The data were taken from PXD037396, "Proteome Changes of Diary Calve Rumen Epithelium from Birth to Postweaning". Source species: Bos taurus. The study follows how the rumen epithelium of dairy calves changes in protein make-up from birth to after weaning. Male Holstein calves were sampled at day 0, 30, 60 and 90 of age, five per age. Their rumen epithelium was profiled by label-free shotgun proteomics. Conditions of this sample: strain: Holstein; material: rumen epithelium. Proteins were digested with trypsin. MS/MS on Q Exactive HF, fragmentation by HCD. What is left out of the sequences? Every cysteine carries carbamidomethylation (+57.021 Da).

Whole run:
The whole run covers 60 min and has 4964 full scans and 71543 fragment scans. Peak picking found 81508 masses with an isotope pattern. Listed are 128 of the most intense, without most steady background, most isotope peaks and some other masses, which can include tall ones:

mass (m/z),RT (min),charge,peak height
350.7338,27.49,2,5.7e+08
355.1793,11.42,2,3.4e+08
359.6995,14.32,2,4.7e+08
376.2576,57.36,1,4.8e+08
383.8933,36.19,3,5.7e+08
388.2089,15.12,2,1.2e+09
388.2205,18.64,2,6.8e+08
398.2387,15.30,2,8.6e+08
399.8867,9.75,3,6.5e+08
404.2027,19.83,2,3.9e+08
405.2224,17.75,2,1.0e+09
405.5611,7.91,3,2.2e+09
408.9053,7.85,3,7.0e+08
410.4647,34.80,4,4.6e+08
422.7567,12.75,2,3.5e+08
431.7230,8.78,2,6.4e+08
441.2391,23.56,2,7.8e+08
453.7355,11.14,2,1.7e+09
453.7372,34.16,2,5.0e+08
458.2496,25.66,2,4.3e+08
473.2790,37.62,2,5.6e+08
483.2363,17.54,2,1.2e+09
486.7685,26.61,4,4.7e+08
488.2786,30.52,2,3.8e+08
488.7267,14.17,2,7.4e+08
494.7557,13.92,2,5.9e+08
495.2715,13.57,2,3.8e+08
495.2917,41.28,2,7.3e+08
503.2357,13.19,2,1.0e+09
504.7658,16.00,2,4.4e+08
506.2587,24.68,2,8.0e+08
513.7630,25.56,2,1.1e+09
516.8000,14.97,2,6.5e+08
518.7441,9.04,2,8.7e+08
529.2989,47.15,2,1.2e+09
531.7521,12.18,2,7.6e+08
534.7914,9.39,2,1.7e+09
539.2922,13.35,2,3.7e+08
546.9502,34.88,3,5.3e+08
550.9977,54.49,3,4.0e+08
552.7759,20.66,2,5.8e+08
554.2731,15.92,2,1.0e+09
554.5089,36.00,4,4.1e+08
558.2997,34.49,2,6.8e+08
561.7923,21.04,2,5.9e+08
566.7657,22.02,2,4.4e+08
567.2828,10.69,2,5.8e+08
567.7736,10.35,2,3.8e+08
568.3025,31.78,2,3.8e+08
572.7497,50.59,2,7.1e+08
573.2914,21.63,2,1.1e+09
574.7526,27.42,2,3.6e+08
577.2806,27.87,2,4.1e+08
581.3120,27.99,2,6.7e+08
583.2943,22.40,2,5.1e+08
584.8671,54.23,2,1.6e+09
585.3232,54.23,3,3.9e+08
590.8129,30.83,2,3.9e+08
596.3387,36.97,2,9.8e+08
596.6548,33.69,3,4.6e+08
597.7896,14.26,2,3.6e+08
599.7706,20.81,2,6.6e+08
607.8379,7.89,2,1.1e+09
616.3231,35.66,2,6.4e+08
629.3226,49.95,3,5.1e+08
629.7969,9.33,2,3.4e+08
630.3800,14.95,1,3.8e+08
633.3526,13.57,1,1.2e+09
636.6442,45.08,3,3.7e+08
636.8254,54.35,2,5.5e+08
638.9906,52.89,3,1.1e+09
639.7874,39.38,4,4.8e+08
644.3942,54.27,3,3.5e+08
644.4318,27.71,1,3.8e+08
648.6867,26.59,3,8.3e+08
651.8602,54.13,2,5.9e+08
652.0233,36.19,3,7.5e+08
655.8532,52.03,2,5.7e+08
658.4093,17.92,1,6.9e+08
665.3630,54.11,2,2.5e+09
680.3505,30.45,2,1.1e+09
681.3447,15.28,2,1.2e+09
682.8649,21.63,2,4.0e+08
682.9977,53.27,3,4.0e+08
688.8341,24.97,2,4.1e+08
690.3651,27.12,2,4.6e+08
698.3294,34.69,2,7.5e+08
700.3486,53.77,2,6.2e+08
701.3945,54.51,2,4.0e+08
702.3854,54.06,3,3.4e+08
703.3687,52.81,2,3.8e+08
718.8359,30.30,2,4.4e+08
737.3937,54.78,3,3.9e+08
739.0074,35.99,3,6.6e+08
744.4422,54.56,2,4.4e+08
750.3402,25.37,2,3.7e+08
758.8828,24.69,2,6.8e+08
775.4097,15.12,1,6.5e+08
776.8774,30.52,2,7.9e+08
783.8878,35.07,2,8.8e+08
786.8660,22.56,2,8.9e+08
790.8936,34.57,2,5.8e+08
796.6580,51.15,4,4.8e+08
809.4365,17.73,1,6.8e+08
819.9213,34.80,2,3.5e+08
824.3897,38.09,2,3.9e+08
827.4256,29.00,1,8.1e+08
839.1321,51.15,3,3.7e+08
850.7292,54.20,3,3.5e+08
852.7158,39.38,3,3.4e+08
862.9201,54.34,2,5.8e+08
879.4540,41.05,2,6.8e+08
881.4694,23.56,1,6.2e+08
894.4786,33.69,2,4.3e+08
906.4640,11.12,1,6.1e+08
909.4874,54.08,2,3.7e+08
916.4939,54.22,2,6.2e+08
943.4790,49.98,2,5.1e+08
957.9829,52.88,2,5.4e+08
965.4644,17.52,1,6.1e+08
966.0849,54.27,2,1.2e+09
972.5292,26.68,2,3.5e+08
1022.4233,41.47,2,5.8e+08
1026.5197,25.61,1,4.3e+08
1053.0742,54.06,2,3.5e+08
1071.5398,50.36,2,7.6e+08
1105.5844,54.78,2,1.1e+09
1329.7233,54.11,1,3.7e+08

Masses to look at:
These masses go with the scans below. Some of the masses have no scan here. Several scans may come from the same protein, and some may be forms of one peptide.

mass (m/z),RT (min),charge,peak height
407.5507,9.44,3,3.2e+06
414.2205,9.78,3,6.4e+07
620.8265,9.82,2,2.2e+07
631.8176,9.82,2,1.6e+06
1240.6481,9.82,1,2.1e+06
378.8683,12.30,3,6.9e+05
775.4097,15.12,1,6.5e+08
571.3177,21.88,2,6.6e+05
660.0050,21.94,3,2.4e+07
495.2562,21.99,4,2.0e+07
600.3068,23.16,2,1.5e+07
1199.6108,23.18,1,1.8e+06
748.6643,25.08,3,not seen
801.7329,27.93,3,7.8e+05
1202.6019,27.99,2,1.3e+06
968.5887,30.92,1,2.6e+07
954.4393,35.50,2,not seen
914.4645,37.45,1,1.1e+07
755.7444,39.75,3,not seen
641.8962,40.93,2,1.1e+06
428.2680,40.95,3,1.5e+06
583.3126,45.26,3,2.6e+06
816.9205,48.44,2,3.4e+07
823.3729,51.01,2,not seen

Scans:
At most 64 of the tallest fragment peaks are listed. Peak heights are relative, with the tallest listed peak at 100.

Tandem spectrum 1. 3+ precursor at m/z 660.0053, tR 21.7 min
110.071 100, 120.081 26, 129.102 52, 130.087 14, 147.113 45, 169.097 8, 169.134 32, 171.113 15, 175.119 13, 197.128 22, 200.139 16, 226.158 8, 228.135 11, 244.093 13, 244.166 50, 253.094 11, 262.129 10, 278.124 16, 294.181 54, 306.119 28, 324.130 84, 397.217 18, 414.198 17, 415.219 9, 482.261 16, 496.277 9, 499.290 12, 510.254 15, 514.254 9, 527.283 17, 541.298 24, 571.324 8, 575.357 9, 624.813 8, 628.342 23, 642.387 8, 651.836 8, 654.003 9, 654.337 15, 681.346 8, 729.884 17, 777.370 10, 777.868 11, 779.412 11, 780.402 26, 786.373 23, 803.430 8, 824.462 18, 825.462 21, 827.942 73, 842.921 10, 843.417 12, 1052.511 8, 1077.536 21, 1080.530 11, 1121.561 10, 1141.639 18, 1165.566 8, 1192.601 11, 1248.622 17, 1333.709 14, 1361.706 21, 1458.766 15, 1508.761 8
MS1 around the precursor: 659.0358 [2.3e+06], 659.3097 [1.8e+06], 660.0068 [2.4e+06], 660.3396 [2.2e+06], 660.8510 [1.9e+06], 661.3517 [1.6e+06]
Peptide: EGHPVTSEPSRPEPAIFK
Estimated confidence: probable, 90%
Peak labels:
  110.071 imm H
  120.081 imm F
  129.102 y1-H2O
  130.087 y1-NH3
  147.113 y1
  169.097 internal PA
  169.134 internal PV-CO
  197.128 internal PV
  294.181 y2
  306.119 b3-H2O
  324.130 b3
  514.254 internal PVTSE
  571.324 y10^2+
  575.357 y5
  654.003 prec-H2O^3+
  654.337 prec-NH3^3+
  729.884 y13^2+
  777.370 b15-H2O^2+
  777.868 b15-NH3^2+
  779.412 y14^2+
  786.373 b15^2+
  827.942 y15^2+
  842.921 b16^2+
  843.417 b16^2+ 13C
  1141.639 y10
  1458.766 y13

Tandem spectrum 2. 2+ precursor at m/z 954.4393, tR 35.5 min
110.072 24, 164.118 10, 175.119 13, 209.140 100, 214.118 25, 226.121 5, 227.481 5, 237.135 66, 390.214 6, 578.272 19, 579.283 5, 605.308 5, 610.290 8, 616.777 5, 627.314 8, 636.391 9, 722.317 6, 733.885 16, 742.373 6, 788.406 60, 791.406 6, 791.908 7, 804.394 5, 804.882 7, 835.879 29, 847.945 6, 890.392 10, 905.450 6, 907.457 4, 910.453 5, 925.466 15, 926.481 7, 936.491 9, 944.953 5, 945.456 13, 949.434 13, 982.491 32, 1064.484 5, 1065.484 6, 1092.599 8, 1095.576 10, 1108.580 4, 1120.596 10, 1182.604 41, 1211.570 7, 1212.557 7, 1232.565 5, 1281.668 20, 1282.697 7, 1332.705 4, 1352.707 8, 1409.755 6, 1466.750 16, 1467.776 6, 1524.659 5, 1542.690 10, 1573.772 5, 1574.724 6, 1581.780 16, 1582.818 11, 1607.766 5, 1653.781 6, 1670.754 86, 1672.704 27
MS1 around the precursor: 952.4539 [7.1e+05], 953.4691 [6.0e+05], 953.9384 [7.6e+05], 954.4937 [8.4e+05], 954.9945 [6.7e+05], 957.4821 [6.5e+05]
Peptide: HVPGASFFDIEECRDK picked at isotope +1
Estimated confidence: likely, 65%
Peak labels:
  110.072 imm H
  209.140 a2
  237.135 b2
  578.272 y4
  835.879 y14^2+
  949.434 y7
  1670.754 y14

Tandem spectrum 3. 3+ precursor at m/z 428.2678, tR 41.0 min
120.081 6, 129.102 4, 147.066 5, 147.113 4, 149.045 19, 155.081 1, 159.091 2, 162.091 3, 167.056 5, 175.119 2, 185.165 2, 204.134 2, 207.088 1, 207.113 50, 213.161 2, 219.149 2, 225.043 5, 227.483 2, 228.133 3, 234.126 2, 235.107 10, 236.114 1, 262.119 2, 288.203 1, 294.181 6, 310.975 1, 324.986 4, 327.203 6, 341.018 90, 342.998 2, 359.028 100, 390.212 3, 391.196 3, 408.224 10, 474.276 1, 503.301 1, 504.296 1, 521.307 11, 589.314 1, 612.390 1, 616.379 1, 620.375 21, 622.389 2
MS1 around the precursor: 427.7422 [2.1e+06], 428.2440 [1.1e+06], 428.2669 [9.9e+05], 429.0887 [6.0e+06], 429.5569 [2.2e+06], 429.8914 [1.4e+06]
Peptide: IKVPTQIIWGK
Estimated confidence: probable, 90%
Peak labels:
  129.102 y1-H2O
  147.113 y1
  159.091 imm W
  204.134 y2
  390.212 y3
  503.301 y4
  521.307 y9^2+
  616.379 y5

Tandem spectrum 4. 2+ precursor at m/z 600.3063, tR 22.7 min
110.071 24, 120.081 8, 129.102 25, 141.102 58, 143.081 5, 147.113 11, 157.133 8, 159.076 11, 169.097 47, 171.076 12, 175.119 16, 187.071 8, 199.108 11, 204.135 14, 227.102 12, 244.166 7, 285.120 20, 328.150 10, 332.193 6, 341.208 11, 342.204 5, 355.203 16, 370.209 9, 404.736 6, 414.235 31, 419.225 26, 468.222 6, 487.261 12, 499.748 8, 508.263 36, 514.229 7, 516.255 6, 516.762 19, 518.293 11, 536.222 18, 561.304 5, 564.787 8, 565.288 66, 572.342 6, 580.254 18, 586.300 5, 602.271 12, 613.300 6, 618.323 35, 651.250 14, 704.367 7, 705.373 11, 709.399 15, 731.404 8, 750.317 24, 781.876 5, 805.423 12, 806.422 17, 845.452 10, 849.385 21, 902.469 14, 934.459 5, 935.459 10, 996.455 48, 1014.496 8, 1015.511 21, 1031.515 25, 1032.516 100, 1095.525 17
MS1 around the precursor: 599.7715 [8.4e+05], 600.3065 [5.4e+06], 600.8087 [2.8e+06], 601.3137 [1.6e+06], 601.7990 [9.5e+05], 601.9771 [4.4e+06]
Peptide: APPETWVSQGK
Estimated confidence: confident, 99%
Peak labels:
  129.102 y1-H2O
  141.102 a2
  147.113 y1
  169.097 b2
  204.135 y2
  328.150 internal PET
  332.193 y3
  419.225 y4
  514.229 internal PETW
  518.293 y5
  564.787 y10^2+
  613.300 internal PETWV
  704.367 y6
  805.423 y7
  934.459 y8
  1014.496 y9-NH3
  1031.515 y9

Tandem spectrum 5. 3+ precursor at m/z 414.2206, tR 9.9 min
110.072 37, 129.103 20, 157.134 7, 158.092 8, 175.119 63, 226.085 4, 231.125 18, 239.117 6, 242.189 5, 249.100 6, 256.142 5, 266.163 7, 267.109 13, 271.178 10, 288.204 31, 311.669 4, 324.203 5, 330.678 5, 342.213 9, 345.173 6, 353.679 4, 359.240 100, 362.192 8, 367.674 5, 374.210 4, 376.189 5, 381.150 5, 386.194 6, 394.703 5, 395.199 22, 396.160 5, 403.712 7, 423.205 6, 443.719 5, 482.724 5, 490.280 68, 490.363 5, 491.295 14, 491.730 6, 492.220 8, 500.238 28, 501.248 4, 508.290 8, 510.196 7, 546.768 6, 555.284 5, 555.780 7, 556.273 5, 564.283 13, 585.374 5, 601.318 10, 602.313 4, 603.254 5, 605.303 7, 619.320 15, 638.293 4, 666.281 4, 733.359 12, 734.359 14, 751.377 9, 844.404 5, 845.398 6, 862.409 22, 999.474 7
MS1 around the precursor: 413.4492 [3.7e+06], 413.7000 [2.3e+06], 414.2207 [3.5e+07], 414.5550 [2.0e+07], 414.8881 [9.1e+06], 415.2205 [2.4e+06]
Peptide: LKHENEMALR
Estimated confidence: confident, 99%
Peak labels:
  110.072 imm H
  158.092 y1-NH3
  175.119 y1
  242.189 b2
  249.100 internal HE-H2O
  266.163 internal KH
  267.109 internal HE
  271.178 y2-NH3
  288.204 y2
  311.669 b5^2+
  342.213 y3-NH3
  359.240 y3
  367.674 b6-NH3^2+
  376.189 b6^2+
  381.150 internal HEN
  490.280 y4
  491.730 y8-NH3^2+
  500.238 y8^2+
  508.290 b4
  510.196 internal HENE
  555.284 y9-H2O^2+
  555.780 y9-NH3^2+
  564.283 y9^2+
  601.318 y5-H2O
  605.303 b5-NH3
  619.320 y5
  733.359 y6
  734.359 b6-NH3
  751.377 b6
  844.404 y7-H2O
  845.398 y7-NH3
  862.409 y7
  999.474 y8

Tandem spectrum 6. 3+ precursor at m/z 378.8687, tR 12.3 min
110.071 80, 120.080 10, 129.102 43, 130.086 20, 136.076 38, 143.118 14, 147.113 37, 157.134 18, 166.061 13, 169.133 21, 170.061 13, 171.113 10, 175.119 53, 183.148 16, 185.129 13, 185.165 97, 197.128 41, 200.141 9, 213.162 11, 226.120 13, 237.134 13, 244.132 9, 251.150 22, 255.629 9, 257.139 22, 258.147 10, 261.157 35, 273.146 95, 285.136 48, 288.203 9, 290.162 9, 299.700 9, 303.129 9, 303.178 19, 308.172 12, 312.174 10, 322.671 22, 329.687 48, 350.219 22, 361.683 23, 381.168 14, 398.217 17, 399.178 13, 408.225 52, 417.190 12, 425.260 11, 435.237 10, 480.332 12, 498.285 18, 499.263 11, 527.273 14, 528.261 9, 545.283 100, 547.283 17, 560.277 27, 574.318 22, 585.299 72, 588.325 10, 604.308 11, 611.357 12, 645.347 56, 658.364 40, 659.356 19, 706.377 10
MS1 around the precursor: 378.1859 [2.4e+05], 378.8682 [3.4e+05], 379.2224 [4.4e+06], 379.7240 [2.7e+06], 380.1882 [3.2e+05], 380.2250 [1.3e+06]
Peptide: ELAVHPSPER
Estimated confidence: probable, 90%
Peak labels:
  110.071 imm H
  175.119 y1
  361.683 y6^2+
  585.299 y5

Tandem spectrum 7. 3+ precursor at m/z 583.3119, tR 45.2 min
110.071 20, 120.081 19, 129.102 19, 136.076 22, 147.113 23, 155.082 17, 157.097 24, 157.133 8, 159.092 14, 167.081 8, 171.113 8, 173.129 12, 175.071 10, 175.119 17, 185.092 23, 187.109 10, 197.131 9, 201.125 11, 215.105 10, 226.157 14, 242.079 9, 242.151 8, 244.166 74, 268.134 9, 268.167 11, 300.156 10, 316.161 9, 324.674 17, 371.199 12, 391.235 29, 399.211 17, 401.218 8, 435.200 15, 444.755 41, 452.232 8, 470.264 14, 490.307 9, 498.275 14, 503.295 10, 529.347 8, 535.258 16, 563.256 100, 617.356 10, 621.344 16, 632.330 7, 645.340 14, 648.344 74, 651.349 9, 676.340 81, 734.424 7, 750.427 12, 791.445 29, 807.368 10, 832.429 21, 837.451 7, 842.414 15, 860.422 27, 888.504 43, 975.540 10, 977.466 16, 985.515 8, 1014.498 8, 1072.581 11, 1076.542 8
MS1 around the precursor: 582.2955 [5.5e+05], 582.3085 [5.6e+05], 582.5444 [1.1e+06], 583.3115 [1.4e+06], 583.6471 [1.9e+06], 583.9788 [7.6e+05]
Peptide: unknown

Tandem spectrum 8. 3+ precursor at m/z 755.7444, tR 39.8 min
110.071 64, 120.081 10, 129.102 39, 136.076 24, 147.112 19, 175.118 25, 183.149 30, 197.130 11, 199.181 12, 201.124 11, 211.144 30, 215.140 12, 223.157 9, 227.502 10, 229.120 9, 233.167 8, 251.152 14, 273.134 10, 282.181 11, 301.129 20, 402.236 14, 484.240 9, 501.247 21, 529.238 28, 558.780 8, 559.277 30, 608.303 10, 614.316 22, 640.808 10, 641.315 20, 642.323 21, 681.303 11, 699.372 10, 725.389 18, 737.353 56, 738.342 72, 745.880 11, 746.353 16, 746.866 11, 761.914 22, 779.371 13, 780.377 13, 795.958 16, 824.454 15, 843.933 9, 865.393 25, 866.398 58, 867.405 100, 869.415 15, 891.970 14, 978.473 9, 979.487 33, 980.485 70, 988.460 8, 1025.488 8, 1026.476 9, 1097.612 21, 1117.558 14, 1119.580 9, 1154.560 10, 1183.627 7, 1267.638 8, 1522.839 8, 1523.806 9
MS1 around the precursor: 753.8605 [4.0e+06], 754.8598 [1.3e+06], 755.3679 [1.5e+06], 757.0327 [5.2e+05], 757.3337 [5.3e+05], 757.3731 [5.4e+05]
Peptide: LPLASPYPLEGSSKPLPDGPTK picked at isotope +1
Estimated confidence: probable, 90%
Peak labels:
  129.102 y1-H2O
  136.076 imm Y
  147.112 y1
  183.149 a2
  211.144 b2
  402.236 y4
  614.316 y6
  761.914 y15^2+
  824.454 y8
  891.970 y17^2+
  1183.627 y12
  1522.839 y15

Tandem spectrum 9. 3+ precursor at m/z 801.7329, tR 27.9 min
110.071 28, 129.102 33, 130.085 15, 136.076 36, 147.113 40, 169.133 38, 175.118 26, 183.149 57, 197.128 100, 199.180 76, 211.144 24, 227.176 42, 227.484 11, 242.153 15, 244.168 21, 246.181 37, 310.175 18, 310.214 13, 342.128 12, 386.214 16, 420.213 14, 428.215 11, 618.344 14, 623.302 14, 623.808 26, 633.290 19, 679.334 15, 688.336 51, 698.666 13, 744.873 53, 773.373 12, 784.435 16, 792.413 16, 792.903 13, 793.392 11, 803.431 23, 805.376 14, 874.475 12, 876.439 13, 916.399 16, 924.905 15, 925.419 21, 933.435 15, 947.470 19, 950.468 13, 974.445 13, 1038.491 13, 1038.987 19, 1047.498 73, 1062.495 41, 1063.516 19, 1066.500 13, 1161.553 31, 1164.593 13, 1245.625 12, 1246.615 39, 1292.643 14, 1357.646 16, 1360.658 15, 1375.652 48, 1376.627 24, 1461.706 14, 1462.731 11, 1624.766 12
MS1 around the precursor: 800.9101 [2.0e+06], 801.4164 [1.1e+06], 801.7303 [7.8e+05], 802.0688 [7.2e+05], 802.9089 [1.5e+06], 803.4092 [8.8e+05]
Peptide: VPIPEDKYTAQVDAEEKEDVK
Estimated confidence: confident, 99%
Peak labels:
  129.102 y1-H2O
  130.085 y1-NH3
  136.076 imm Y
  147.113 y1
  169.133 a2
  197.128 b2
  246.181 y2
  310.214 b3
  342.128 internal PED
  618.344 y5
  633.290 internal PEDKY
  698.666 y18^3+
  876.439 y7
  947.470 y8
  1038.491 y18-H2O^2+
  1038.987 y18-NH3^2+
  1047.498 y18^2+
  1062.495 y9
  1161.553 y10
  1360.658 y12
  1461.706 y13
  1624.766 y14

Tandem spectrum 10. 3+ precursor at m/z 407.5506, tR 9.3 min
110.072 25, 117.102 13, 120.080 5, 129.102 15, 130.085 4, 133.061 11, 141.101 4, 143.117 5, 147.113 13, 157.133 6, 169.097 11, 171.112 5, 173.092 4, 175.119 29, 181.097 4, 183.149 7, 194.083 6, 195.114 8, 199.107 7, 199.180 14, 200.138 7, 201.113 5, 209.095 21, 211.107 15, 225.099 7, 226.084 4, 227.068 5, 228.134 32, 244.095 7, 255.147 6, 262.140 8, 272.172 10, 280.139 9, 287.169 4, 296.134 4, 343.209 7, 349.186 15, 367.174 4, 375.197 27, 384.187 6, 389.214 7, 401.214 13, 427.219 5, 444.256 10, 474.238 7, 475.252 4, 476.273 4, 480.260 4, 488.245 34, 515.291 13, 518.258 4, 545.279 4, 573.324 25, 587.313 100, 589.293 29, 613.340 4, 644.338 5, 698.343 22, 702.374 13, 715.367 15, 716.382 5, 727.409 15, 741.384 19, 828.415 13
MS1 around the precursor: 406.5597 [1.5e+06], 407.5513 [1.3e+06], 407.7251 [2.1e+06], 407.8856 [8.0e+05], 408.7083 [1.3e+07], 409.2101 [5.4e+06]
Peptide: LAAHSPEATAPR
Estimated confidence: confident, 99%
Peak labels:
  110.072 imm H
  157.133 a2
  175.119 y1
  255.147 y2-NH3
  272.172 y2
  280.139 internal AAH
  296.134 internal AHS
  343.209 y3
  367.174 internal AAHS
  444.256 y4
  474.238 y9-H2O^2+
  480.260 b5
  515.291 y5
  545.279 y11-H2O^2+
  644.338 y6
  741.384 y7
  828.415 y8

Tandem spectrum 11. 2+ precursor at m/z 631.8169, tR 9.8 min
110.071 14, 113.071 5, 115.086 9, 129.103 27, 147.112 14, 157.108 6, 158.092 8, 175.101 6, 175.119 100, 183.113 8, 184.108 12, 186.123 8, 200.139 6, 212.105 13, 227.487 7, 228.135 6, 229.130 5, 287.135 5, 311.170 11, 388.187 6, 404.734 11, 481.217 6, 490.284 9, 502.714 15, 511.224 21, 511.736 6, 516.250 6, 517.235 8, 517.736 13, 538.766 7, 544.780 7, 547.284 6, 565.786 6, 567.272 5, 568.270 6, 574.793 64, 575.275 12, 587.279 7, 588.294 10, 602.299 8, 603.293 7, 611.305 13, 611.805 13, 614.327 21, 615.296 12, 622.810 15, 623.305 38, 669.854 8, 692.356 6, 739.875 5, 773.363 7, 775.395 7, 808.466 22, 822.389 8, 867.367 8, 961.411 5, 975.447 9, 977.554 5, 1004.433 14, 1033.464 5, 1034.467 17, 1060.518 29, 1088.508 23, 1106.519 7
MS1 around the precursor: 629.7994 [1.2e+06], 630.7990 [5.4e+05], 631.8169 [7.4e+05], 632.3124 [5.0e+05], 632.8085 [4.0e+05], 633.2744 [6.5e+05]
Compared with scan 5, this peptide measures about 21.98 Da heavier. Recurring here: that scan's y1 and y4. Shifted by that mass, divided by the ion's charge: scan 5's b6 to 773.363, y8^2+ to 511.224, y9^2+ to 575.275.
Peptide: LKHENEMALR + a sodium ion in place of a proton (+21.982 Da) (site open)
Estimated confidence: probable, 90%
Peak labels:
  110.071 imm H
  157.108 y1-H2O
  158.092 y1-NH3
  175.119 y1
  490.284 y4
  502.714 y8-NH3^2+
  511.224 y8^2+
  575.275 y9^2+
  602.299 y5-NH3
  622.810 prec-H2O^2+
  623.305 prec-NH3^2+
  773.363 b6
  867.367 y7-NH3
  975.447 b8
  1004.433 y8-NH3
  1060.518 a9
  1088.508 b9

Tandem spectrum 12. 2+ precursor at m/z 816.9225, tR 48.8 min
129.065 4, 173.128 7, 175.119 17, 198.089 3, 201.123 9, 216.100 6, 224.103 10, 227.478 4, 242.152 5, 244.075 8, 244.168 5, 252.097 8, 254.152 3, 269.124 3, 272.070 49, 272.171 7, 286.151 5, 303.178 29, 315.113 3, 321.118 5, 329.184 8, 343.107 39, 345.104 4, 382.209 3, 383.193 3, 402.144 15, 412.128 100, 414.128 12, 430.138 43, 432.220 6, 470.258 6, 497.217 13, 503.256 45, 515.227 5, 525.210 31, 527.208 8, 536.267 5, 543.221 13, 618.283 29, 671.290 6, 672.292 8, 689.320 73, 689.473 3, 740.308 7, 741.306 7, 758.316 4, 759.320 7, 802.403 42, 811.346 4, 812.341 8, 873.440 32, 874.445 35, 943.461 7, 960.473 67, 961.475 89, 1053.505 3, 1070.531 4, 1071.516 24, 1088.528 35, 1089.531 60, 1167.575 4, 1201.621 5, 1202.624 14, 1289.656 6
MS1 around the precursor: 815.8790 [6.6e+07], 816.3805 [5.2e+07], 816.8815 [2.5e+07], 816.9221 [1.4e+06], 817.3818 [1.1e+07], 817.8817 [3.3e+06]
Peptide: unassigned

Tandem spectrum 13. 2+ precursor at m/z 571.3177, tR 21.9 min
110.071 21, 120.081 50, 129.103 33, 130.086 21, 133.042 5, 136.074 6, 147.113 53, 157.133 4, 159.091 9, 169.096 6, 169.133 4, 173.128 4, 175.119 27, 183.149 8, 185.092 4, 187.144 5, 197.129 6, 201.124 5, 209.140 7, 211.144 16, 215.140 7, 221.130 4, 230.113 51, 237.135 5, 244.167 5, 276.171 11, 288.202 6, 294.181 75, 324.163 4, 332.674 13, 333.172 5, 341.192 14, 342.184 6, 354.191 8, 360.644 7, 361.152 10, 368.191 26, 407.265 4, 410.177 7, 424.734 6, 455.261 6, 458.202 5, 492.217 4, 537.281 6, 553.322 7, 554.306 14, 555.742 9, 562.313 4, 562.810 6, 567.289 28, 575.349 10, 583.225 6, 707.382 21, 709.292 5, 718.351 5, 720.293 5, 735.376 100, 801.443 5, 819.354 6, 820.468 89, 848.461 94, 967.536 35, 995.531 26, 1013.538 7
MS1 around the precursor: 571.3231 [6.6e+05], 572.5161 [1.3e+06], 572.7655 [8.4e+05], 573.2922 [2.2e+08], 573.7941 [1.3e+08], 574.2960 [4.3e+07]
Relative to scan 1, the neutral mass is about 836.37 Da lighter. Recurring here: scan 1's y1, y2 and y5. Shifted by that mass, divided by the ion's charge: scan 1's b15^2+ to 368.191 (b7^2+ here), b16^2+ to 424.734 (b8^2+ here).
Peptide: PSRPEPAIFK
Estimated confidence: confident, 99%
Peak labels:
  120.081 imm F
  129.103 y1-H2O
  130.086 y1-NH3
  147.113 y1
  169.096 internal PA
  185.092 b2
  276.171 y2-H2O
  294.181 y2
  324.163 b3-NH3
  332.674 b6^2+
  341.192 b3
  368.191 b7^2+
  407.265 y3
  424.734 b8^2+
  562.313 prec-H2O^2+
  562.810 prec-NH3^2+
  567.289 b5
  575.349 y5
  707.382 a7
  718.351 b7-NH3
  735.376 b7
  801.443 y7
  820.468 a8
  848.461 b8
  967.536 a9
  995.531 b9

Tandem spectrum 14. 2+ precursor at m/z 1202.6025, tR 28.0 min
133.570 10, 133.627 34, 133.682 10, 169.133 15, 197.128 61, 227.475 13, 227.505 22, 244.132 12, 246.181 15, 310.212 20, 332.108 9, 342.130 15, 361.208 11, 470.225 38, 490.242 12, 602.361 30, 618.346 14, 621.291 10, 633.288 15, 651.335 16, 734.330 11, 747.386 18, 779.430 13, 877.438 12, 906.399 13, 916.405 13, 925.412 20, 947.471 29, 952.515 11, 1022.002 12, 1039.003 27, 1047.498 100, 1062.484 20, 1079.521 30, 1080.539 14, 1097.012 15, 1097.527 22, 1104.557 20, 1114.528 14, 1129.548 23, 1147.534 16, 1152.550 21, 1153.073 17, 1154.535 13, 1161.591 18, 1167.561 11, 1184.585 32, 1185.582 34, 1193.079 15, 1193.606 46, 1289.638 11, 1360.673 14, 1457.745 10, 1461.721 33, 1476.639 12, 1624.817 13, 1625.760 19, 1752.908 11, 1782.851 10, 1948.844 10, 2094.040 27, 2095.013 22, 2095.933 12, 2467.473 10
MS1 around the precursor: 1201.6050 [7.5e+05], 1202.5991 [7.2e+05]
Peptide: VPIPEDKYTAQVDAEEKEDVK picked at isotope +1
Estimated confidence: confident, 99%
Peak labels:
  169.133 a2
  197.128 b2
  246.181 y2
  310.212 b3
  342.130 internal PED
  361.208 y3
  470.225 internal PEDK
  490.242 y4
  618.346 y5
  633.288 internal PEDKY
  651.335 b6
  747.386 y6
  779.430 b7
  947.471 y8
  1022.002 b18^2+
  1047.498 y18^2+
  1062.484 y9
  1079.521 b19^2+
  1152.550 y20^2+
  1193.079 prec-H2O^2+
  1193.606 prec-NH3^2+
  1289.638 y11
  1360.673 y12
  1461.721 y13

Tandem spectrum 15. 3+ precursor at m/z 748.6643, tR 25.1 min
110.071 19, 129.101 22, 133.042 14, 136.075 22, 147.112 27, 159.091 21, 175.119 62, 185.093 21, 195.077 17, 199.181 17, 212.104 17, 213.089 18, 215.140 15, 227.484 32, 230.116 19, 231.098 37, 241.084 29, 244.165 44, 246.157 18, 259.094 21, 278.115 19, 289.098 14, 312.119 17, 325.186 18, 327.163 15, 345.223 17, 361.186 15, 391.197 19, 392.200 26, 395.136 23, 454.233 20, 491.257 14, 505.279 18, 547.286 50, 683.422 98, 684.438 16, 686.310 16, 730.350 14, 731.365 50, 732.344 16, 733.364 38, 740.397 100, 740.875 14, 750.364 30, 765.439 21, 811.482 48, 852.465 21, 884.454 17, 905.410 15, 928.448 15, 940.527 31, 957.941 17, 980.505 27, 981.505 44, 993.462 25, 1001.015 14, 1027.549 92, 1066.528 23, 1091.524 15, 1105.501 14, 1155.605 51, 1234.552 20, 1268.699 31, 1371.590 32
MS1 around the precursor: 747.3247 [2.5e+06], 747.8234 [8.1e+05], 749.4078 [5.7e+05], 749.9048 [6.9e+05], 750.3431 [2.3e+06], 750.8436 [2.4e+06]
Peptide: EEAGGGATSIHEEAGDWPSSTR
Estimated confidence: probable, 90%
Peak labels:
  110.071 imm H
  159.091 imm W
  175.119 y1
  231.098 a2
  241.084 b2-H2O
  259.094 b2
  312.119 b3-H2O
  547.286 y5
  686.310 y12^2+
  733.364 y6
  905.410 y8
  957.941 y19^2+
  993.462 y20^2+
  1105.501 y10
  1234.552 y11
  1371.590 y12
Probably co-isolated: QTLQSEQPLQVAR, charge 2, m/z 749.40; its peaks: b2 230.116, y2 246.157, y6 683.422, y7 811.482, y8 940.527, y11 1268.699

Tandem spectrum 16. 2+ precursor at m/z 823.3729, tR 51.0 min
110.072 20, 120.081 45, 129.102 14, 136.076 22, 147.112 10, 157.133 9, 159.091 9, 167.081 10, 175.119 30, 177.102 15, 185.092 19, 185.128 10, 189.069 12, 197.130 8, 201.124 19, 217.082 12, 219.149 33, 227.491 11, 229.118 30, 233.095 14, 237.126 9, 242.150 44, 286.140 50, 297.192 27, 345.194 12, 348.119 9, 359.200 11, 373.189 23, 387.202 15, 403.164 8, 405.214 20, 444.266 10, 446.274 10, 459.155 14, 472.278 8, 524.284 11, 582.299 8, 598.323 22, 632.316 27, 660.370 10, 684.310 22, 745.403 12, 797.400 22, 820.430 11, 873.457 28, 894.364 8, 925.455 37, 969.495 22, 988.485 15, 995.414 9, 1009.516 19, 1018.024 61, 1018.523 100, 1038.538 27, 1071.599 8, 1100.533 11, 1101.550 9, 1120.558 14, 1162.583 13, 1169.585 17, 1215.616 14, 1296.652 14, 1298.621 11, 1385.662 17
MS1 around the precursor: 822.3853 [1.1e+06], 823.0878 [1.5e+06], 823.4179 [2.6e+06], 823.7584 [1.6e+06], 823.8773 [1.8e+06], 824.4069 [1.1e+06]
Peptide: EMSEMLQLCSYVR
Estimated confidence: confident, 99%
Peak labels:
  136.076 imm Y
  175.119 y1
  233.095 a2
  348.119 b3
  373.189 internal MLQ
  459.155 b4-H2O
  524.284 y4
  684.310 y5
  797.400 y6
  925.455 y7
  1038.538 y8
  1169.585 y9
  1298.621 y10
  1385.662 y11
Probably co-isolated: LDGFPPGRPSLDNLDQICLPSR, charge 3, m/z 823.08; its peaks: b2 229.118, b3 286.140, y5 632.316, y6 745.403, y7 873.457, y8 988.485, y10 1215.616

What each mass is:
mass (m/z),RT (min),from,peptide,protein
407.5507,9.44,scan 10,LAAHSPEATAPR,TNKS1BP1
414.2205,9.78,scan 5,LKHENEMALR,KRT15
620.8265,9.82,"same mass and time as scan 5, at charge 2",LKHENEMALR,KRT15
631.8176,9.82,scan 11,LKHENEMALR with a sodium ion in place of a proton (+21.982 Da) (unlocalised),KRT15
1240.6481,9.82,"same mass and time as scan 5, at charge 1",LKHENEMALR,KRT15
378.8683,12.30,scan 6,ELAVHPSPER,TNKS1BP1
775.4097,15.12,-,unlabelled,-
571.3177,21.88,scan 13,PSRPEPAIFK,TST
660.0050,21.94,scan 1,EGHPVTSEPSRPEPAIFK,TST
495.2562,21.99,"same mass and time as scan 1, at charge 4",EGHPVTSEPSRPEPAIFK,TST
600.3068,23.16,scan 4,APPETWVSQGK,TST
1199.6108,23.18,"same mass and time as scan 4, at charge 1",APPETWVSQGK,TST
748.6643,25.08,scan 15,EEAGGGATSIHEEAGDWPSSTR,TNKS1BP1
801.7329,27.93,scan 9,VPIPEDKYTAQVDAEEKEDVK,ATP5PD
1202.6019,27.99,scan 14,VPIPEDKYTAQVDAEEKEDVK picked at isotope +1,ATP5PD
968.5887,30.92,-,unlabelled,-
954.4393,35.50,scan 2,HVPGASFFDIEECRDK picked at isotope +1 (uncertain),"TST, if the peptide is right"
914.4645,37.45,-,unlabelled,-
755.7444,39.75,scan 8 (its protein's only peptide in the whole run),LPLASPYPLEGSSKPLPDGPTK picked at isotope +1,CAMSAP3 (rests on one peptide)
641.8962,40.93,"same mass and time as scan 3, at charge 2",IKVPTQIIWGK,ABHD6
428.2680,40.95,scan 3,IKVPTQIIWGK,ABHD6
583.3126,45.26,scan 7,unlabelled,-
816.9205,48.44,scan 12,unlabelled,-
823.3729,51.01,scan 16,EMSEMLQLCSYVR,ABHD6

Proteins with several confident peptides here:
- Scans 1, 4 and 13: 3 peptides of Thiosulfate sulfurtransferase (TST, P00586). These scans cover residues 137-154 and 283-293 of its 297 residues. Scan 2 may belong here too.
- Scans 3 and 16: 2 peptides of Monoacylglycerol lipase ABHD6 (ABHD6, Q1LZ86). These scans cover residues 209-221 and 266-276 of its 337 residues.
- Scans 6, 10 and 15: 3 peptides of Tankyrase 1 binding protein 1 (TNKS1BP1, A0A3Q1N4H7). These scans cover residues 366-375, 620-641 and 1517-1528 of its 1774 residues.